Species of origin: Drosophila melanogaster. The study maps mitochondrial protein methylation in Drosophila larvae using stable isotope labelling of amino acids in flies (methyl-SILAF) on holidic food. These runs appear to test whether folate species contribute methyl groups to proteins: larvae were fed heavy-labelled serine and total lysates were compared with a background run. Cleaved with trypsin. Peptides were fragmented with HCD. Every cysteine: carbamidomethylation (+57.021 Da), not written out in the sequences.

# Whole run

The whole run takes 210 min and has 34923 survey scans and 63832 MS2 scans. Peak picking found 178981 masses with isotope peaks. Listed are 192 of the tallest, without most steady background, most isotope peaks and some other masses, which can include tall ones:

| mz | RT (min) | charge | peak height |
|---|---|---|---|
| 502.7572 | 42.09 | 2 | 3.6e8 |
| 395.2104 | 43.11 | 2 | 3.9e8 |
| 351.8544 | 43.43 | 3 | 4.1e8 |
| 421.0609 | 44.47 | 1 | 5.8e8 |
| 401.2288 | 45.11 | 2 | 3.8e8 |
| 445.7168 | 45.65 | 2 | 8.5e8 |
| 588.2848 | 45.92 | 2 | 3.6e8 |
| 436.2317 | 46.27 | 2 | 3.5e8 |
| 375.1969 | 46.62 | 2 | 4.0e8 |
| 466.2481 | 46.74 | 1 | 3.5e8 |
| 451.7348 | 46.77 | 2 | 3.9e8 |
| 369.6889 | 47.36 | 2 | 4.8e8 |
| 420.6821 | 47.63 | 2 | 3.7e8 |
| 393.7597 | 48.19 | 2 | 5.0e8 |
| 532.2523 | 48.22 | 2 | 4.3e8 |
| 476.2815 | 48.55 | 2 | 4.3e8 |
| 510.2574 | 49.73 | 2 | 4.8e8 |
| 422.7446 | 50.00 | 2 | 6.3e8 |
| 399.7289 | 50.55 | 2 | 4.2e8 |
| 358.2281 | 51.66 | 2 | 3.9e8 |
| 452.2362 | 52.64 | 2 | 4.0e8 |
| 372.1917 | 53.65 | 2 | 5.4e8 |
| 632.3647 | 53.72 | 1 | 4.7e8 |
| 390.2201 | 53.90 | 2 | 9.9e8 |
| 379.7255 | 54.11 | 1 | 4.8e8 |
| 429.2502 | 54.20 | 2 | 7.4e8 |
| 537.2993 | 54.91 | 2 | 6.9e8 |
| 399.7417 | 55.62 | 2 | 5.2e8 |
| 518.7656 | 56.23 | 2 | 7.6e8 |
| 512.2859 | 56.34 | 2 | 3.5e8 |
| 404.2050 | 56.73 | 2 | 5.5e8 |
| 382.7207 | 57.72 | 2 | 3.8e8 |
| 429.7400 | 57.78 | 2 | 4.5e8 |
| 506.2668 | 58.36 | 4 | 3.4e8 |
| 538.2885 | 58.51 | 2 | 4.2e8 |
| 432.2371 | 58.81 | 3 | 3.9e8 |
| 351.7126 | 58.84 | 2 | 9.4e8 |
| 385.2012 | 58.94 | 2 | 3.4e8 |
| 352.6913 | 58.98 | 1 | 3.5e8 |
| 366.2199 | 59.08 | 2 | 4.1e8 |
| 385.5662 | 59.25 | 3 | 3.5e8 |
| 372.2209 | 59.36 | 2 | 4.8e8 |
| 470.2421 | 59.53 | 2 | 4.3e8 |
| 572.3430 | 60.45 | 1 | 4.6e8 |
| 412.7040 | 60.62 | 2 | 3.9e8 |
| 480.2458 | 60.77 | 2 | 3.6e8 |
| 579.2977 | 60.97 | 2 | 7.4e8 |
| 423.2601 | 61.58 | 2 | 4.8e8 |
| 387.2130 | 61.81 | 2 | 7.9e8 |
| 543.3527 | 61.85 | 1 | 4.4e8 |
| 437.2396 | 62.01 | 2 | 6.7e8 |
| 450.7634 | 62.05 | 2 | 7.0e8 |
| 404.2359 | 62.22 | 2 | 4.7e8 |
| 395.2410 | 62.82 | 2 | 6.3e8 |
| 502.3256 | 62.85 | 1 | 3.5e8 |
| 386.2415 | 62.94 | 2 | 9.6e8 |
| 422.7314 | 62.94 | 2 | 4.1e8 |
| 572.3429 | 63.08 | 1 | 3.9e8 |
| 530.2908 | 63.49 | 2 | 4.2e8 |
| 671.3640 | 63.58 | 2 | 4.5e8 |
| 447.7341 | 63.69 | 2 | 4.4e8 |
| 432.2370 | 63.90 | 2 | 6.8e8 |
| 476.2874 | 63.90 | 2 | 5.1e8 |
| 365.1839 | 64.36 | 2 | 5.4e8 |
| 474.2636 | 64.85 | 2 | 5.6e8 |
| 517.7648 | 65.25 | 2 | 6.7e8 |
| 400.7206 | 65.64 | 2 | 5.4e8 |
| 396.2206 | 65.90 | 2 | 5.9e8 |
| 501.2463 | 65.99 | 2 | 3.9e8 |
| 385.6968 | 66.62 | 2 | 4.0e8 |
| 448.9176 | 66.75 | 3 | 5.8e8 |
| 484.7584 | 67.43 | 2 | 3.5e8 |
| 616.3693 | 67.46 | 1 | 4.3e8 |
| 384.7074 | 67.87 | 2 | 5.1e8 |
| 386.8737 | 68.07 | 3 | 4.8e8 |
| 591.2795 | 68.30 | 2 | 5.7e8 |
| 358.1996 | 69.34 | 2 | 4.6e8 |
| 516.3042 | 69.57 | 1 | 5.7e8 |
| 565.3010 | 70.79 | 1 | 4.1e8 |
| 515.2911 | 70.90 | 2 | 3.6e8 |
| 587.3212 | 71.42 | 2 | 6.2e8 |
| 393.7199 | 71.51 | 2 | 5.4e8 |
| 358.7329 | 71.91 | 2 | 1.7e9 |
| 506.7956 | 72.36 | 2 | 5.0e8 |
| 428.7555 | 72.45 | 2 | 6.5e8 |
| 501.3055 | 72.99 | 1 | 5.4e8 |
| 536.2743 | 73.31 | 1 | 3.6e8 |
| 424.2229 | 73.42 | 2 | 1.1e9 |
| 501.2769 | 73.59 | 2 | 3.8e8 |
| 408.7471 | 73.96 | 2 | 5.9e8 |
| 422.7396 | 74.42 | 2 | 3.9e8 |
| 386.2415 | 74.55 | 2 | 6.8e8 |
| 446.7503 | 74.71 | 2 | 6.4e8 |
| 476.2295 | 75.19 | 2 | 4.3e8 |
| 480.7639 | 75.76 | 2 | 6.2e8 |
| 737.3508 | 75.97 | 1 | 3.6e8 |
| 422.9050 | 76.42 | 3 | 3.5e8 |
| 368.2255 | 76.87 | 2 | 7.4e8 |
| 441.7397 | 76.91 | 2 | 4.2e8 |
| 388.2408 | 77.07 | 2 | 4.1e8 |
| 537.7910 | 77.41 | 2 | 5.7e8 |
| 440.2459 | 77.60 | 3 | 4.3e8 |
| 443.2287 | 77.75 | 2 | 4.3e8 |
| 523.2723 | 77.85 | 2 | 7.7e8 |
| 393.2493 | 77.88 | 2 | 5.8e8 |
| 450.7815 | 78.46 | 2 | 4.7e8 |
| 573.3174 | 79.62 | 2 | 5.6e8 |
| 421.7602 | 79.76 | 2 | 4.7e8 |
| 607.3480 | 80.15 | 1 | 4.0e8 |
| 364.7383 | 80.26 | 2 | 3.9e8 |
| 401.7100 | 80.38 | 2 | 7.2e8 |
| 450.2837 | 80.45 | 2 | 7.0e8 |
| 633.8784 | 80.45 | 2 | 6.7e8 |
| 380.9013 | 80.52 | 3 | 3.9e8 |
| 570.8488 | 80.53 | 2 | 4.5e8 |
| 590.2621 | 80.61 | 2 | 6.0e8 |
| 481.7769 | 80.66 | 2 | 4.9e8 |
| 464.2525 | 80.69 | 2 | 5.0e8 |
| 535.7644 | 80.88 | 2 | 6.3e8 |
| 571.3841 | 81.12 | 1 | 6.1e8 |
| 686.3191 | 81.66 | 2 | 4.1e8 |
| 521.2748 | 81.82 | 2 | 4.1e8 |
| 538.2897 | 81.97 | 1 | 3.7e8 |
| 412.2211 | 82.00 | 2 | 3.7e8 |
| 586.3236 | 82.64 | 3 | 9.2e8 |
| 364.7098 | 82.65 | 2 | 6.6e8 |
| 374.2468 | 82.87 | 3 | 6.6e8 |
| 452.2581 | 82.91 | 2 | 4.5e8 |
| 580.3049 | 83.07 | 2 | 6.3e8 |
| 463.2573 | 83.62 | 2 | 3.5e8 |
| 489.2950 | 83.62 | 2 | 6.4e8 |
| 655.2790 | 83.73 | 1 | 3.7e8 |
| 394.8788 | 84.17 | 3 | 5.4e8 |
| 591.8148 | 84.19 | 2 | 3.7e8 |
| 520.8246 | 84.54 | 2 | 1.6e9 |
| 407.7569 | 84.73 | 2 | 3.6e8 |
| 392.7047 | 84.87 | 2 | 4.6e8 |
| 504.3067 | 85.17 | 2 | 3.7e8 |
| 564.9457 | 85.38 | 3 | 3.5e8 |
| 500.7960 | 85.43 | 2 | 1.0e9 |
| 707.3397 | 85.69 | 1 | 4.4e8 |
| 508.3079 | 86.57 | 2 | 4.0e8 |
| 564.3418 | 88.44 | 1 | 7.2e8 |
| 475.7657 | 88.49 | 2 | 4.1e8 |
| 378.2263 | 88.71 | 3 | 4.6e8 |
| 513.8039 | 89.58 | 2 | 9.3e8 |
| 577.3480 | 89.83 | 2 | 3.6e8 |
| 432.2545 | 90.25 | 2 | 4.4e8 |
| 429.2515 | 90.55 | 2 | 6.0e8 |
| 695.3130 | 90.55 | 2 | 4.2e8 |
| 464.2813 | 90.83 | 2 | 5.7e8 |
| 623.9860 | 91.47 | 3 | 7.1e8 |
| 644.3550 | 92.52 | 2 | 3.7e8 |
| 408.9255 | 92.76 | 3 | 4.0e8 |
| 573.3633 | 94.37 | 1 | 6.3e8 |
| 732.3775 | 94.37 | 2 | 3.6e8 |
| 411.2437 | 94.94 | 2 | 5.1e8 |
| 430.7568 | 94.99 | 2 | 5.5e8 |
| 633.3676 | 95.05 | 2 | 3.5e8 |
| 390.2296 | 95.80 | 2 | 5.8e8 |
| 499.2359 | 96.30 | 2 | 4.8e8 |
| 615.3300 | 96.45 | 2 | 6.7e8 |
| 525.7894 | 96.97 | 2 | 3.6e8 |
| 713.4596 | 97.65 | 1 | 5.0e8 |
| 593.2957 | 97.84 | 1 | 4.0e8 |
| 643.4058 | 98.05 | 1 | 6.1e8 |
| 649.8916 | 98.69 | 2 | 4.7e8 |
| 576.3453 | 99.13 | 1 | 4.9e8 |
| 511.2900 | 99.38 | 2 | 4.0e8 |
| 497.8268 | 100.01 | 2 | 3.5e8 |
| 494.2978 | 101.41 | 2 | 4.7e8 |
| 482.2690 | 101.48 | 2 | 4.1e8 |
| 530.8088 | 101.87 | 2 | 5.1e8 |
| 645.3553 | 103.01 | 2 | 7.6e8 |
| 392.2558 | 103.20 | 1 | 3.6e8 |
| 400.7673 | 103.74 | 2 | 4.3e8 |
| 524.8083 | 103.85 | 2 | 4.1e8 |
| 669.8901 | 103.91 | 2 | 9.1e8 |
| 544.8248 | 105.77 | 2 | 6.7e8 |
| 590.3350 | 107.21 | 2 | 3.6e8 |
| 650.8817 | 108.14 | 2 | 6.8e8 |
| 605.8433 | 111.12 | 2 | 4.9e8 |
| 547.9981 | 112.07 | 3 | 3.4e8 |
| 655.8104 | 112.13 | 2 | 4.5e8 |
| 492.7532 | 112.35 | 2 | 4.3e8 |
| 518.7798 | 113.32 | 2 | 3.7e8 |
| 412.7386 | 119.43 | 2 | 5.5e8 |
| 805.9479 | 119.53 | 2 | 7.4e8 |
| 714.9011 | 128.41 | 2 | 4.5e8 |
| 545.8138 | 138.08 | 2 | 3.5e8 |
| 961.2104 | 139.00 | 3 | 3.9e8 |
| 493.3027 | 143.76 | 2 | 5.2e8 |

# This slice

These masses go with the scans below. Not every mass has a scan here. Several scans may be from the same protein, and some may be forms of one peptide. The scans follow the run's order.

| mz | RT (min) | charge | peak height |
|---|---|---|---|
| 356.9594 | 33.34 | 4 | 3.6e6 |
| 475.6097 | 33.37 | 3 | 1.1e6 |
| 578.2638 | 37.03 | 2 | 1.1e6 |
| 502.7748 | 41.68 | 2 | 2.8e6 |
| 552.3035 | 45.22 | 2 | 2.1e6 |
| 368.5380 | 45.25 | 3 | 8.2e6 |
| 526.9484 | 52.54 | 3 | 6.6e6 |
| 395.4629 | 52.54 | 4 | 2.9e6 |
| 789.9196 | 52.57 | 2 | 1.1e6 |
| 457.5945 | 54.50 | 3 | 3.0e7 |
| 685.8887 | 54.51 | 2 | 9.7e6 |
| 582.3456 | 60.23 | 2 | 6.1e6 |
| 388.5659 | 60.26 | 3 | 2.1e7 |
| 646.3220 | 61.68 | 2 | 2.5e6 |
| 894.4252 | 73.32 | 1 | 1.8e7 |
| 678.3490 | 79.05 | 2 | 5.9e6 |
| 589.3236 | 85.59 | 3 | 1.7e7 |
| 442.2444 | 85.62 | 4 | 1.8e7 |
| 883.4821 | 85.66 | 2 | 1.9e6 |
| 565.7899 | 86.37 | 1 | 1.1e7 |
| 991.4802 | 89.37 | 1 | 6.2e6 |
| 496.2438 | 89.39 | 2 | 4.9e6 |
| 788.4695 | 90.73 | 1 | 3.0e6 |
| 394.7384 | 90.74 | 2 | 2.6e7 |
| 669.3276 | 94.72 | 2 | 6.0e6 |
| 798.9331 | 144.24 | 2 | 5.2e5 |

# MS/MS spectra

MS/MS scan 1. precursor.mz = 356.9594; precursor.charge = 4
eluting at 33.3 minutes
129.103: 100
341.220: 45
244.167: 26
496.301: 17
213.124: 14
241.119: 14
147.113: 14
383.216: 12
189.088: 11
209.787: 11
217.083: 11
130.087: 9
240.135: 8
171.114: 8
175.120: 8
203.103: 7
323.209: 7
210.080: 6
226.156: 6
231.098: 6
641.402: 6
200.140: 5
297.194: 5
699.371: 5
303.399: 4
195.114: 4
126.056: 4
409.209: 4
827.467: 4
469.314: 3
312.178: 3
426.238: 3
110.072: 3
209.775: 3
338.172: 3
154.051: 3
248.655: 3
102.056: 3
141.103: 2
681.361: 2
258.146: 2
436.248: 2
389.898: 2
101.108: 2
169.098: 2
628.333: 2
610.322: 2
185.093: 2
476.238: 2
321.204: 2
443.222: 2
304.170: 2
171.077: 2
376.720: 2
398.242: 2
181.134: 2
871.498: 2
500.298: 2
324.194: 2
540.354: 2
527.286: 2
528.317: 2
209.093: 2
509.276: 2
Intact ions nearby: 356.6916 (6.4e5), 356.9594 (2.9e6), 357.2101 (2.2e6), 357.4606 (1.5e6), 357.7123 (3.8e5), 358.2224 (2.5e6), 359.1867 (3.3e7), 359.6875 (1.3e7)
Match: KEPAKTETAKPPK (0.99)
Source protein: Leucine-rich PPR motif-containing protein, mitochondrial (bsf, Q9VJ86)
Matched peaks:
147.113: y1+
244.167: y2+
341.220: y3+
171.114: y3++
469.314: y4+
540.354: y5+
641.402: y6+
321.204: y6++
871.498: y8+
436.248: y8++
500.298: y9++
389.898: y11+++
258.146: b2+
426.238: b4+
129.103: y1-H2O+
130.087: y1-NH3+
226.156: y2-H2O+
323.209: y3-H2O+
324.194: y3-NH3+
376.720: y7-H2O++
240.135: b2-H2O+
241.119: b2-NH3+
338.172: b3-NH3+
169.098: b3-H2O++
409.209: b4-NH3+
101.108: a1+
398.242: a4+
297.194: int PAK
527.286: int PAKTE
628.333: int PAKTET
102.056: E immonium

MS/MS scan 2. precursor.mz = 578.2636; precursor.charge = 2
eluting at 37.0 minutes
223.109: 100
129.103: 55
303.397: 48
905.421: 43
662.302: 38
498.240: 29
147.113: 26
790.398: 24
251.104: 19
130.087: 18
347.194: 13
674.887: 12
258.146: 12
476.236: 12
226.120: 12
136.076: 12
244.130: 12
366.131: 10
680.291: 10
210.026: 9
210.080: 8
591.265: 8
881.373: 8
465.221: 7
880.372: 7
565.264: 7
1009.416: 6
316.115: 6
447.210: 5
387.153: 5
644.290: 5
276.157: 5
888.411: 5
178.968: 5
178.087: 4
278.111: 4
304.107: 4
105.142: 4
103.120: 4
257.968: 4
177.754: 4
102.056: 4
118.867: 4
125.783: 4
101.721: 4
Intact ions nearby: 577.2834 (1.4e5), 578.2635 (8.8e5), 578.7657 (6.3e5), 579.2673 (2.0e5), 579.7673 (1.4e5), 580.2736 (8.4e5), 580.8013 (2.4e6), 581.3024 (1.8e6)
Match: SYDKADEAEK (0.99)
Source protein: Leucine-rich PPR motif-containing protein, mitochondrial (bsf, Q9VJ86)
Matched peaks:
147.113: y1+
276.157: y2+
347.194: y3+
476.236: y4+
591.265: y5+
662.302: y6+
790.398: y7+
905.421: y8+
251.104: b2+
366.131: b3+
565.264: b5+
680.291: b6+
880.372: b8+
1009.416: b9+
129.103: y1-H2O+
130.087: y1-NH3+
258.146: y2-H2O+
644.290: y6-H2O+
223.109: a2+
244.130: int DK
316.115: int ADE
387.153: int ADEA
102.056: E immonium
136.076: Y immonium
881.373: b8+ iso1

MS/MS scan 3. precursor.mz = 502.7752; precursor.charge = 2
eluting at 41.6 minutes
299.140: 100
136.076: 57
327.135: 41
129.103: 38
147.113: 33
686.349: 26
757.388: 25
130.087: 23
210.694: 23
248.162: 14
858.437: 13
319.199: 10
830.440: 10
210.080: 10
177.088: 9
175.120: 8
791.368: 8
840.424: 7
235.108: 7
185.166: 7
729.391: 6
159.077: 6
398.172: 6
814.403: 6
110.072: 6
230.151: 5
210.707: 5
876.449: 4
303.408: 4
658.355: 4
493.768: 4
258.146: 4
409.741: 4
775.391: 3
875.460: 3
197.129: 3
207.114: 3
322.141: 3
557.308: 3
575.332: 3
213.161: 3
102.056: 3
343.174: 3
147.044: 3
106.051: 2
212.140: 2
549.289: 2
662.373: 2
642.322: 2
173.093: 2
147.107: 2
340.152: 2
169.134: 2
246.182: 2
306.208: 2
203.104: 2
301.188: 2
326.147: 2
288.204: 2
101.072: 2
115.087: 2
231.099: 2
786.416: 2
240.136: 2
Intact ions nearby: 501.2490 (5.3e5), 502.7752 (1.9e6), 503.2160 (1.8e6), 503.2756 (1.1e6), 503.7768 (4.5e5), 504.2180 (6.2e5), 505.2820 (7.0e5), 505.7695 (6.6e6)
Match: ADRLTEATK (0.99)
Source protein: Leucine-rich PPR motif-containing protein, mitochondrial (bsf, Q9VJ86)
Matched peaks:
147.113: y1+
248.162: y2+
319.199: y3+
549.289: y5+
662.373: y6+
409.741: y7++
343.174: b3+
557.308: b5+
686.349: b6+
757.388: b7+
858.437: b8+
129.103: y1-H2O+
130.087: y1-NH3+
230.151: y2-H2O+
301.188: y3-H2O+
326.147: b3-NH3+
840.424: b8-H2O+
159.077: a2+
658.355: a6+
729.391: a7+
830.440: a8+
493.768: parent-H2O++
102.056: E immonium

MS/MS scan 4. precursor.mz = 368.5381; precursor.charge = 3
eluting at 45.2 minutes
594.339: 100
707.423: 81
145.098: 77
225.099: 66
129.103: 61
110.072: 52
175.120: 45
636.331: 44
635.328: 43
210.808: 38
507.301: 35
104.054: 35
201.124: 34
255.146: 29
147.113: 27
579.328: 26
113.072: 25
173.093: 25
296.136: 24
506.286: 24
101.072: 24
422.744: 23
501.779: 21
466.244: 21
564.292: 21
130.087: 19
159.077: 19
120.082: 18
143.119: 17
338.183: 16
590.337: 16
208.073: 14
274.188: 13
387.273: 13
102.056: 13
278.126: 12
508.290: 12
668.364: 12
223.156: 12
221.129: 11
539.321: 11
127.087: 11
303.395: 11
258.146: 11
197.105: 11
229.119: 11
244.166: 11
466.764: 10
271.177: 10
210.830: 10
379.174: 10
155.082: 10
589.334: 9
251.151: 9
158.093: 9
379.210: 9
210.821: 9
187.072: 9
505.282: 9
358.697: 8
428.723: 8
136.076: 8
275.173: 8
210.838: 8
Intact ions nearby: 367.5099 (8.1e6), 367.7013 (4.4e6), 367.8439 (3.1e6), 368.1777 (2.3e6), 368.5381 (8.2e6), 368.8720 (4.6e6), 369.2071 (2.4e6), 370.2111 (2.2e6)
Match: TASHLSGFRK (0.99)
Source protein: Leucine-rich PPR motif-containing protein, mitochondrial (bsf, Q9VJ86)
Matched peaks:
147.113: y1+
507.301: y4+
594.339: y5+
707.423: y6+
422.744: y7++
501.779: y9++
173.093: b2+
129.103: y1-H2O+
130.087: y1-NH3+
155.082: b2-H2O+
379.174: b4-H2O+
145.098: a2+
258.146: int LSG
278.126: int ASH-H2O
296.136: int ASH
338.183: int SHL
110.072: H immonium
120.082: F immonium

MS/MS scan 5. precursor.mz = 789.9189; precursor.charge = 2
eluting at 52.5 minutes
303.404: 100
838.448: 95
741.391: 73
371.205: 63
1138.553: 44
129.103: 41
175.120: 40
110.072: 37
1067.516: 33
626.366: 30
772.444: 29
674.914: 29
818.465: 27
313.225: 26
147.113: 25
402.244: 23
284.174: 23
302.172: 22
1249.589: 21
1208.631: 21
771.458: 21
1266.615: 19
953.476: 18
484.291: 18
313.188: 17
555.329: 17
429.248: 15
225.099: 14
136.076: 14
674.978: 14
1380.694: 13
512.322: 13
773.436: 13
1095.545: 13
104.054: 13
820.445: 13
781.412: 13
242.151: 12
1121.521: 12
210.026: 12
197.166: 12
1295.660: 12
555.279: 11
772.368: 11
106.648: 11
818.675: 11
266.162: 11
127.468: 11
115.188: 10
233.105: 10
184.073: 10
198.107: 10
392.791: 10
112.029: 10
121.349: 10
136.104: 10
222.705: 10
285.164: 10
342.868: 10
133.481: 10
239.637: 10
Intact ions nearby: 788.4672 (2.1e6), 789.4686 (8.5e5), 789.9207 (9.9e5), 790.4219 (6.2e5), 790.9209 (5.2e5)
Match: KAIQANDPDAAISHK (0.99)
Source protein: Leucine-rich PPR motif-containing protein, mitochondrial (bsf, Q9VJ86)
Matched peaks:
147.113: y1+
284.174: y2+
371.205: y3+
484.291: y4+
555.329: y5+
1067.516: y10+
1138.553: y11+
1266.615: y12+
313.225: b3+
512.322: b5+
626.366: b6+
741.391: b7+
838.448: b8+
953.476: b9+
1095.545: b11+
1208.631: b12+
1295.660: b13+
129.103: y1-H2O+
266.162: y2-H2O+
1121.521: y11-NH3+
1249.589: y12-NH3+
820.445: b8-H2O+
781.412: parent-NH3++
225.099: int SH
242.151: int IQ
313.188: int AIQ
555.279: int PDAAIS
110.072: H immonium

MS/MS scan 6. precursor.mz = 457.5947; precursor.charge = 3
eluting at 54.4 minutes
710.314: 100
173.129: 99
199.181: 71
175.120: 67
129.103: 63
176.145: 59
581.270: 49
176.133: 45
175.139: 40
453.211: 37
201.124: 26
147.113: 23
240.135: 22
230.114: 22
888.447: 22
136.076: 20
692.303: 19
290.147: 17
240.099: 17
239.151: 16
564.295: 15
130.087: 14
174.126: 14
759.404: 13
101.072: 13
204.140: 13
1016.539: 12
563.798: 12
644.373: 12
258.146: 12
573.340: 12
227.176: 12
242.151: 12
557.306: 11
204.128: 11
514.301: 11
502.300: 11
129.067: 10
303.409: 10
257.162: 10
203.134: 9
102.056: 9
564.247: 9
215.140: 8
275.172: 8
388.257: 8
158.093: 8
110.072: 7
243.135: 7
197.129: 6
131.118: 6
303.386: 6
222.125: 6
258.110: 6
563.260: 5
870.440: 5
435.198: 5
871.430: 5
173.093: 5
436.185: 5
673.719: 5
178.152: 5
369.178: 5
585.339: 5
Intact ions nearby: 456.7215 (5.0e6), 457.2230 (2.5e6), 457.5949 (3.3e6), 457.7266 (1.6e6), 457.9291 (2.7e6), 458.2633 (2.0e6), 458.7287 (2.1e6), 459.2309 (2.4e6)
Match: LIQKEDAANLQK (0.99)
Source protein: Leucine-rich PPR motif-containing protein, mitochondrial (bsf, Q9VJ86)
Matched peaks:
147.113: y1+
275.172: y2+
388.257: y3+
502.300: y4+
573.340: y5+
644.373: y6+
759.404: y7+
888.447: y8+
1016.539: y9+
227.176: b2+
129.103: y1-H2O+
130.087: y1-NH3+
257.162: y2-H2O+
258.146: y2-NH3+
870.440: y8-H2O+
563.798: y10-H2O++
564.295: y10-NH3++
199.181: a2+
258.110: int DAA
101.072: Q immonium
102.056: E immonium

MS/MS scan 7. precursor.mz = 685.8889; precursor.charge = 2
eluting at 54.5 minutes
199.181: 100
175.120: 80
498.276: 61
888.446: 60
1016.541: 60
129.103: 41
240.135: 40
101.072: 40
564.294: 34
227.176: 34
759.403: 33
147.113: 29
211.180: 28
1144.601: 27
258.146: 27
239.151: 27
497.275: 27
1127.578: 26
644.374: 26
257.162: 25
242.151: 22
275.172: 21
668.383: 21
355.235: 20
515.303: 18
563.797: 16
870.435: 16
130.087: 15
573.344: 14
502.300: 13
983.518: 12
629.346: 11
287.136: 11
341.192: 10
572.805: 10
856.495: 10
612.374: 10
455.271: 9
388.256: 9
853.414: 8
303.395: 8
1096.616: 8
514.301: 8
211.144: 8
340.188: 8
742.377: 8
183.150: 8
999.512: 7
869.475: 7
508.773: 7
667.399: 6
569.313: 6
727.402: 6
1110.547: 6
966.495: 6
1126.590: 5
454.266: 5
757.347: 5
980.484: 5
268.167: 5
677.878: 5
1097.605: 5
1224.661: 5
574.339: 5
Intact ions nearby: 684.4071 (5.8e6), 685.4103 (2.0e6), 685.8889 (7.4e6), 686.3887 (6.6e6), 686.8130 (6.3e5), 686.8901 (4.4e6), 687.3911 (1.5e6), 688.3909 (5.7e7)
Same neutral mass as scan 6, at another charge and at about the same time. Shared peaks include scan 6's y1+, y2+, y3+, y4+, y6+, y7+, y8+ and y9+.
Match: LIQKEDAANLQK (0.99)
Source protein: Leucine-rich PPR motif-containing protein, mitochondrial (bsf, Q9VJ86)
Matched peaks:
147.113: y1+
275.172: y2+
388.256: y3+
502.300: y4+
644.374: y6+
759.403: y7+
888.446: y8+
1016.541: y9+
508.773: y9++
1144.601: y10+
572.805: y10++
629.346: y11++
227.176: b2+
355.235: b3+
612.374: b5+
727.402: b6+
869.475: b8+
983.518: b9+
1224.661: b11+
129.103: y1-H2O+
130.087: y1-NH3+
257.162: y2-H2O+
258.146: y2-NH3+
742.377: y7-NH3+
870.435: y8-H2O+
999.512: y9-NH3+
1126.590: y10-H2O+
1127.578: y10-NH3+
563.797: y10-H2O++
564.294: y10-NH3++
966.495: b9-NH3+
199.181: a2+
242.151: int IQ
101.072: Q immonium

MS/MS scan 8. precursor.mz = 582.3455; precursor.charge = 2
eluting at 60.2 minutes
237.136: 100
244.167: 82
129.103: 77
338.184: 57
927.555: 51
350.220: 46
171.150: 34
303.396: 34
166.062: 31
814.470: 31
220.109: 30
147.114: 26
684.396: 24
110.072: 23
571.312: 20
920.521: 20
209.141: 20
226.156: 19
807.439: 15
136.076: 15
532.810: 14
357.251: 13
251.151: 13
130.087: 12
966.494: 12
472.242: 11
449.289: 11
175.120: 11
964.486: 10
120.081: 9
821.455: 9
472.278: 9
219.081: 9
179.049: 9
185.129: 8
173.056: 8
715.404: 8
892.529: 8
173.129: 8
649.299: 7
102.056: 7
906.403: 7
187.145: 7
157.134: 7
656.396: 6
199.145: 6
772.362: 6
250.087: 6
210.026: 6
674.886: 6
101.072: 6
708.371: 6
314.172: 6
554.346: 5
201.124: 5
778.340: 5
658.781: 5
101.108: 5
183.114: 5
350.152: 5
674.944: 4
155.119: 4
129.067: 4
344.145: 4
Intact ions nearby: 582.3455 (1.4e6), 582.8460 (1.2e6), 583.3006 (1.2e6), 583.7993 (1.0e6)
Match: VHLVKDDIPK (0.99)
Source protein: Leucine-rich PPR motif-containing protein, mitochondrial (bsf, Q9VJ86)
Matched peaks:
147.114: y1+
244.167: y2+
357.251: y3+
472.278: y4+
715.404: y6+
814.470: y7+
927.555: y8+
532.810: y9++
237.136: b2+
350.220: b3+
449.289: b4+
807.439: b7+
920.521: b8+
129.103: y1-H2O+
130.087: y1-NH3+
226.156: y2-H2O+
209.141: a2+
892.529: a8+
251.151: int HL
344.145: int DDI
472.242: int KDDI
101.108: K immonium
110.072: H immonium

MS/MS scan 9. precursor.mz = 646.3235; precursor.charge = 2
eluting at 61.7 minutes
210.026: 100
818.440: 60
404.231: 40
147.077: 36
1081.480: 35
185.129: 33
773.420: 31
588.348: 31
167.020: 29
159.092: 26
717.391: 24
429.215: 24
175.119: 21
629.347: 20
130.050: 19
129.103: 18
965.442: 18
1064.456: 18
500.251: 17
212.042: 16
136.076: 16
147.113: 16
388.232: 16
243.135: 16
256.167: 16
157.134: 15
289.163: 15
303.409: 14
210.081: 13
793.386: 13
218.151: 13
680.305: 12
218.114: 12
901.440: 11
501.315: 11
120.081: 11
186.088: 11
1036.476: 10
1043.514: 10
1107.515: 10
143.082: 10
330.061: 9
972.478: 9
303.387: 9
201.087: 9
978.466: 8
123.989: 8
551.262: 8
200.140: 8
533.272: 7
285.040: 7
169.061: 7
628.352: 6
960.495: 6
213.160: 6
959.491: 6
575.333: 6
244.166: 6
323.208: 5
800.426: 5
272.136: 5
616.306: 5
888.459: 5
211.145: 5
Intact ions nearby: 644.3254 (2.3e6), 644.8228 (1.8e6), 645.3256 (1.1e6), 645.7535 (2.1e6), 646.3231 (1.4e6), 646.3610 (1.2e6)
Match: IAAAGDLETM[+15.9949]QR (0.90)
Source protein: Leucine-rich PPR motif-containing protein, mitochondrial (bsf, Q9VJ86)
Matched peaks:
175.119: y1+
551.262: y4+
680.305: y5+
793.386: y6+
965.442: y8+
1036.476: y9+
1107.515: y10+
185.129: b2+
256.167: b3+
616.306: y5-CH4SO+
901.440: y8-CH4SO+
972.478: y9-CH4SO+
1043.514: y10-CH4SO+
157.134: a2+

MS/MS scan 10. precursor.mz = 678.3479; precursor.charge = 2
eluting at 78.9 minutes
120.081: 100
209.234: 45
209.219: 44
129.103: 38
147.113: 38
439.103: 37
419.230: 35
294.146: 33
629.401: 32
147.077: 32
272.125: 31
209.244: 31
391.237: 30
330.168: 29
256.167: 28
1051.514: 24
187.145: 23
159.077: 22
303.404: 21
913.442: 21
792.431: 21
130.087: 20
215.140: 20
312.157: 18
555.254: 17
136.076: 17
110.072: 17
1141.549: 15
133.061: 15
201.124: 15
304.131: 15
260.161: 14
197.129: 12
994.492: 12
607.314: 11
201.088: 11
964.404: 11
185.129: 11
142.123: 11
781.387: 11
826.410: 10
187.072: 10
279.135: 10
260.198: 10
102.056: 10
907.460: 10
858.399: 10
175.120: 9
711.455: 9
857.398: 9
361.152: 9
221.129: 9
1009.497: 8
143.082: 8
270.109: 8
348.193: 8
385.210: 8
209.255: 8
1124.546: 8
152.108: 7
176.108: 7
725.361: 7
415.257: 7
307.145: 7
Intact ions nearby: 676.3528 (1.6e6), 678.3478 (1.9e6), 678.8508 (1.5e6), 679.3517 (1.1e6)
Match: LTDLSTGIHGEVN (0.99)
Source protein: Leucine-rich PPR motif-containing protein, mitochondrial (bsf, Q9VJ86)
Matched peaks:
133.061: y1+
555.254: y5+
725.361: y7+
826.410: y8+
913.442: y9+
1141.549: y11+
215.140: b2+
330.168: b3+
1009.497: y10-NH3+
197.129: b2-H2O+
312.157: b3-H2O+
187.145: a2+
102.056: E immonium
110.072: H immonium

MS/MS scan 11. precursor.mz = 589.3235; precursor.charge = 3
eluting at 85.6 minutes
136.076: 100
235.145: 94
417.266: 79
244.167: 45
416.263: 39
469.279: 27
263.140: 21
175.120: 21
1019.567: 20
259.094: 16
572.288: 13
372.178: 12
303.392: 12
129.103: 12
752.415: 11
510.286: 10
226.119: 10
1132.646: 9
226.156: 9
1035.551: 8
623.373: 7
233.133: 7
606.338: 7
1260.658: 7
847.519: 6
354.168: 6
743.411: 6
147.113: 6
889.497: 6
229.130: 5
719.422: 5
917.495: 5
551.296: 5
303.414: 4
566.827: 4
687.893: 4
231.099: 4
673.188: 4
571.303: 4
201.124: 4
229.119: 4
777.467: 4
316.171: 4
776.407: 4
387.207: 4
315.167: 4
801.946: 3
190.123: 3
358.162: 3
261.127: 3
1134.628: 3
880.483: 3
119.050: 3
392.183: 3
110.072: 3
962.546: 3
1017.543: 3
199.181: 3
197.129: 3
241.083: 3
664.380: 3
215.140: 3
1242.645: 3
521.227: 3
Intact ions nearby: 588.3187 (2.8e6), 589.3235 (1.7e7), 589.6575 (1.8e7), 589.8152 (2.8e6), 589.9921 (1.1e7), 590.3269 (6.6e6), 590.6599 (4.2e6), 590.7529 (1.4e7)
Match: YVEELLGDKLHPQPK (0.99)
Source protein: Leucine-rich PPR motif-containing protein, mitochondrial (bsf, Q9VJ86)
Matched peaks:
147.113: y1+
244.167: y2+
469.279: y4+
235.145: y4++
606.338: y5+
719.422: y6+
847.519: y7+
962.546: y8+
1019.567: y9+
510.286: y9++
1132.646: y10+
566.827: y10++
623.373: y11++
687.893: y12++
752.415: y13++
801.946: y14++
263.140: b2+
392.183: b3+
521.227: b4+
129.103: y1-H2O+
226.156: y2-H2O+
743.411: y13-H2O++
201.124: int VE-CO
226.119: int PQ
229.119: int VE
231.099: int EE-CO
241.083: int EE-H2O
259.094: int EE
354.168: int EEL-H2O
358.162: int VEE
372.178: int EEL
110.072: H immonium
136.076: Y immonium

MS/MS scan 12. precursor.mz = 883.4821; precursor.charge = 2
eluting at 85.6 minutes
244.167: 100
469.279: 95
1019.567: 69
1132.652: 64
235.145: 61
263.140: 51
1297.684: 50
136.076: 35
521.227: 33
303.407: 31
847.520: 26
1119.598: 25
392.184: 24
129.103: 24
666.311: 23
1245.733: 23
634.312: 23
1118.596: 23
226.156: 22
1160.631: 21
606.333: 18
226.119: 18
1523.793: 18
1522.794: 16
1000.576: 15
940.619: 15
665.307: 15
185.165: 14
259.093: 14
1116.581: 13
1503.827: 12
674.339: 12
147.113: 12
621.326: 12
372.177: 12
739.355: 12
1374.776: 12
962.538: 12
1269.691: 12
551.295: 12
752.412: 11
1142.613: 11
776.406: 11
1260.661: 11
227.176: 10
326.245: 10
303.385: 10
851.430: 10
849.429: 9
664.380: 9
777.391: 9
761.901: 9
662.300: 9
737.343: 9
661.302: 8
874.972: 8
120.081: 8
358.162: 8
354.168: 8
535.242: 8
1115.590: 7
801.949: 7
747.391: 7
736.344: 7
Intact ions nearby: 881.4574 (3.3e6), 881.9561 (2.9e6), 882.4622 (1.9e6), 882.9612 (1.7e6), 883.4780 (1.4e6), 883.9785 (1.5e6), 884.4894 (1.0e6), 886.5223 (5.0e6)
Same neutral mass as scan 11, in a different charge state and at about the same time. The peaks in common include scan 11's y4+, y5+, y7+, y8+, y9+, y10+, y13++ and y14++.
Match: YVEELLGDKLHPQPK (0.99)
Source protein: Leucine-rich PPR motif-containing protein, mitochondrial (bsf, Q9VJ86)
Matched peaks:
147.113: y1+
244.167: y2+
469.279: y4+
606.333: y5+
847.520: y7+
962.538: y8+
1019.567: y9+
1132.652: y10+
1245.733: y11+
1374.776: y12+
1503.827: y13+
752.412: y13++
801.949: y14++
263.140: b2+
392.184: b3+
521.227: b4+
634.312: b5+
747.391: b6+
1160.631: b10+
1297.684: b11+
1522.794: b13+
761.901: b13++
129.103: y1-H2O+
226.156: y2-H2O+
1142.613: b10-H2O+
235.145: a2+
1269.691: a11+
874.972: parent-NH3++
226.119: int PQ
227.176: int LL
259.093: int EE
354.168: int EEL-H2O
358.162: int VEE
372.177: int EEL
136.076: Y immonium
1523.793: b13+ iso1

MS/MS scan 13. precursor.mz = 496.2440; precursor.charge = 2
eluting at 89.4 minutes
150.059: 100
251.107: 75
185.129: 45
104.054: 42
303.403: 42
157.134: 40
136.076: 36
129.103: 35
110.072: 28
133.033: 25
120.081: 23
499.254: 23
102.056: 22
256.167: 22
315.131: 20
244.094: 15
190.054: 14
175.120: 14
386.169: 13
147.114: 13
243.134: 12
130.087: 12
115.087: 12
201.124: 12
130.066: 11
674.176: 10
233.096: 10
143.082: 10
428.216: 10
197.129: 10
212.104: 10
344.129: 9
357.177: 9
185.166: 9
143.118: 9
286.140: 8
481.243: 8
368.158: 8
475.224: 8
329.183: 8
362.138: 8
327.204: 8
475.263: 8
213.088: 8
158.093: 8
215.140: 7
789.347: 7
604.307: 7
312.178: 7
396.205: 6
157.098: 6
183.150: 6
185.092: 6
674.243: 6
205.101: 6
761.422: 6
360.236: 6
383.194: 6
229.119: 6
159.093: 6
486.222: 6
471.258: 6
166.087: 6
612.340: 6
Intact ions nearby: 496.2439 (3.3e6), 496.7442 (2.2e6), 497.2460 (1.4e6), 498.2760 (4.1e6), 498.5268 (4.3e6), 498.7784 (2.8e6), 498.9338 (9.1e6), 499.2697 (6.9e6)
Compared with scan 9, this peptide measures about 300.16 Da lighter. Recurring here: that scan's b2+ and b3+. Moved by the same mass: that scan's y4+ to 251.107 (y2+ here).
Match: IAAAGDLETM (0.99)
Source protein: Leucine-rich PPR motif-containing protein, mitochondrial (bsf, Q9VJ86)
Matched peaks:
150.059: y1+
251.107: y2+
185.129: b2+
256.167: b3+
327.204: b4+
499.254: b6+
612.340: b7+
233.096: y2-H2O+
362.138: y3-H2O+
475.224: y4-H2O+
789.347: y8-H2O+
481.243: b6-H2O+
157.134: a2+
471.258: a6+
115.087: int AA-CO
143.082: int AA
201.124: int DL-CO
215.140: int LE-CO
229.119: int DL
243.134: int LE
244.094: int AGD
286.140: int GDL
315.131: int AAGD
357.177: int AGDL
102.056: E immonium
104.054: M immonium

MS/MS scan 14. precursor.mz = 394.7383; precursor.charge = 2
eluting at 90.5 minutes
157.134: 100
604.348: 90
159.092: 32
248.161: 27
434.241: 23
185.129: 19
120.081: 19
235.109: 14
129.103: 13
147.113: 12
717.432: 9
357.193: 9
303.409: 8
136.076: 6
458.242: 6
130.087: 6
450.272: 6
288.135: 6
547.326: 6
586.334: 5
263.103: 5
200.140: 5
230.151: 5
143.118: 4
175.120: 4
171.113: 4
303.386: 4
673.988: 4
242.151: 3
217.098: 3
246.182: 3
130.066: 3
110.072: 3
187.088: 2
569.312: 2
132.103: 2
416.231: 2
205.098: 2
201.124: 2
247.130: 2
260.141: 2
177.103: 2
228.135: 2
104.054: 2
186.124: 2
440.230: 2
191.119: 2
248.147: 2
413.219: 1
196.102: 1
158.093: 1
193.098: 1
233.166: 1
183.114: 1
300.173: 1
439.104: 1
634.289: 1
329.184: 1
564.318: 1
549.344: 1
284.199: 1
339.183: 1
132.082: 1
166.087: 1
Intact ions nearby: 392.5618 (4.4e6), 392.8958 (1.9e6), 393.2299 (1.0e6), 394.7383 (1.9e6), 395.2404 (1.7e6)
Match: ALGLWTK (0.99)
Source protein: Leucine-rich PPR motif-containing protein, mitochondrial (bsf, Q9VJ86)
Matched peaks:
147.113: y1+
248.161: y2+
434.241: y3+
547.326: y4+
604.348: y5+
717.432: y6+
185.129: b2+
242.151: b3+
129.103: y1-H2O+
130.087: y1-NH3+
230.151: y2-H2O+
416.231: y3-H2O+
586.334: y5-H2O+
157.134: a2+
143.118: int LG-CO
171.113: int LG
260.141: int WT-CO
284.199: int LGL
288.135: int WT
300.173: int LW
357.193: int GLW
458.242: int GLWT
159.092: W immonium

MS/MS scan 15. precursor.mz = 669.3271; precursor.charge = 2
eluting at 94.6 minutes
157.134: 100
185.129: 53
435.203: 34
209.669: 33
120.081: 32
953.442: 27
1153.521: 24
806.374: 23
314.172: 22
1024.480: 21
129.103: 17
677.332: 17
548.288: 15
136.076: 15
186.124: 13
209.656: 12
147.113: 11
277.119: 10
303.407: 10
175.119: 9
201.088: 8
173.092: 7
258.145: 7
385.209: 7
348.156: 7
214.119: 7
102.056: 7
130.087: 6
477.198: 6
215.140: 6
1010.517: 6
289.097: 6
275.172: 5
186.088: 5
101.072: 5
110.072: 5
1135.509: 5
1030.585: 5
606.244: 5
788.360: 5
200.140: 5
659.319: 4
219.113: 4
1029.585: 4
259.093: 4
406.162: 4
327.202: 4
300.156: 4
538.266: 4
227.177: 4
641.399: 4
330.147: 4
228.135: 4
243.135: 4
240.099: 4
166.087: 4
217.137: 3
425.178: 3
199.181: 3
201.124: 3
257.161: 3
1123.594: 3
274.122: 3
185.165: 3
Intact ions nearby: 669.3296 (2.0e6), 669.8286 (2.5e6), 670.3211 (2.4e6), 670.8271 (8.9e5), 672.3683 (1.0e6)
Match: AIEAFEEICQK (0.99)
Source protein: Leucine-rich PPR motif-containing protein, mitochondrial (bsf, Q9VJ86)
Matched peaks:
147.113: y1+
275.172: y2+
435.203: y3+
548.288: y4+
677.332: y5+
806.374: y6+
953.442: y7+
1024.480: y8+
1153.521: y9+
185.129: b2+
314.172: b3+
385.209: b4+
129.103: y1-H2O+
130.087: y1-NH3+
257.161: y2-H2O+
258.145: y2-NH3+
659.319: y5-H2O+
788.360: y6-H2O+
1135.509: y9-H2O+
157.134: a2+
173.092: int EA-CO
201.088: int EA
215.140: int IE-CO
219.113: int AF
243.135: int IE
259.093: int EE
274.122: int IC
277.119: int FE
289.097: int CQ
330.147: int EAF-H2O
348.156: int EAF
406.162: int FEE
477.198: int EAFE
101.072: Q immonium
102.056: E immonium
120.081: F immonium

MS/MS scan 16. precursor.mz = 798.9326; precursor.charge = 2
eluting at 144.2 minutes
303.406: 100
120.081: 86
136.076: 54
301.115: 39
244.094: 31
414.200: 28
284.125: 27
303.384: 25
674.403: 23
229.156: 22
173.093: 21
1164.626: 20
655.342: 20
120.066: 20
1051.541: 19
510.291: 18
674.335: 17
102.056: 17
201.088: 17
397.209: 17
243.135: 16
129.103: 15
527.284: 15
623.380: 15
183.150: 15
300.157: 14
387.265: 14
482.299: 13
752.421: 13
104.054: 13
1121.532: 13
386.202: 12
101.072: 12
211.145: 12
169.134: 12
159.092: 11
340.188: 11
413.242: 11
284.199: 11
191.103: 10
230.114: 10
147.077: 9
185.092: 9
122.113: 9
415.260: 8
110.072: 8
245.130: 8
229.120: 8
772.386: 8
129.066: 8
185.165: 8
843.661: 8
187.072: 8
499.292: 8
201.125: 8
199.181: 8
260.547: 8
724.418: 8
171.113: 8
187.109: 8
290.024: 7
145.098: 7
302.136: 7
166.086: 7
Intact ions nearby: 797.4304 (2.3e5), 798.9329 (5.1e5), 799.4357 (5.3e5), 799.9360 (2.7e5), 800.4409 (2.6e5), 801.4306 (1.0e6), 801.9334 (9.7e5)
Match: NEGLLQPLEGLIEAT (0.99)
Source protein: Leucine-rich PPR motif-containing protein, mitochondrial (bsf, Q9VJ86)
Matched peaks:
120.066: y1+
191.103: y2+
244.094: b2+
301.115: b3+
414.200: b4+
527.284: b5+
655.342: b6+
1051.541: b10+
1164.626: b11+
102.056: y1-H2O+
173.093: y2-H2O+
302.136: y3-H2O+
386.202: a4+
499.292: a5+
284.199: int GLL
300.157: int EGL
340.188: int PLE
397.209: int PLEG
413.242: int EGLL
510.291: int PLEGL
623.380: int PLEGLI
101.072: Q immonium

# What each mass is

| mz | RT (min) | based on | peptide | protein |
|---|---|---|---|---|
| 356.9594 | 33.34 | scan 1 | KEPAKTETAKPPK | bsf |
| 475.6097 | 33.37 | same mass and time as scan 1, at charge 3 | KEPAKTETAKPPK | bsf |
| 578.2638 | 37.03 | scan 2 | SYDKADEAEK | bsf |
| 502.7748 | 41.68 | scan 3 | ADRLTEATK | bsf |
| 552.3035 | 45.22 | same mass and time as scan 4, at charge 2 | TASHLSGFRK | bsf |
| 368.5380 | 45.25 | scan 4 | TASHLSGFRK | bsf |
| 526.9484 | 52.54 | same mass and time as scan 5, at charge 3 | KAIQANDPDAAISHK | bsf |
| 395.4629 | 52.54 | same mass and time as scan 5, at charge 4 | KAIQANDPDAAISHK | bsf |
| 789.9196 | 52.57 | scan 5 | KAIQANDPDAAISHK | bsf |
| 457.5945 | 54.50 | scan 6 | LIQKEDAANLQK | bsf |
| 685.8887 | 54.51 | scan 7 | LIQKEDAANLQK | bsf |
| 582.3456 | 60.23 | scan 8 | VHLVKDDIPK | bsf |
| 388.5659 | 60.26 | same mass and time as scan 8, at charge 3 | VHLVKDDIPK | bsf |
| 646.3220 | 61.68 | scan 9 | IAAAGDLETM[+15.9949]QR | bsf |
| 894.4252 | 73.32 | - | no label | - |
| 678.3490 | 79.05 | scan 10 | LTDLSTGIHGEVN | bsf |
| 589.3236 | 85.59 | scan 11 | YVEELLGDKLHPQPK | bsf |
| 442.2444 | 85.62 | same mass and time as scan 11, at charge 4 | YVEELLGDKLHPQPK | bsf |
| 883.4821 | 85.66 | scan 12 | YVEELLGDKLHPQPK | bsf |
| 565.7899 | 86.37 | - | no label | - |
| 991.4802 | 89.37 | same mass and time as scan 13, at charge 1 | IAAAGDLETM | bsf |
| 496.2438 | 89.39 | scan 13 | IAAAGDLETM | bsf |
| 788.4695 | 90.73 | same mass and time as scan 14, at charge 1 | ALGLWTK | bsf |
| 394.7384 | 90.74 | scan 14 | ALGLWTK | bsf |
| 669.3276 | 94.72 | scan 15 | AIEAFEEICQK | bsf |
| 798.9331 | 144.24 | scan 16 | NEGLLQPLEGLIEAT | bsf |

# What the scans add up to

- Scans 1, 2, 3, 4, 5, 6, 7, 8, 9, 10, 11, 12, 13, 14, 15 and 16: 14 peptides of Leucine-rich PPR motif-containing protein, mitochondrial (bsf, Q9VJ86). These scans cover residues 834-854, 868-892, 935-949, 967-983, 1055-1091, 1115-1138 and 1147-1158 of its 1412 residues.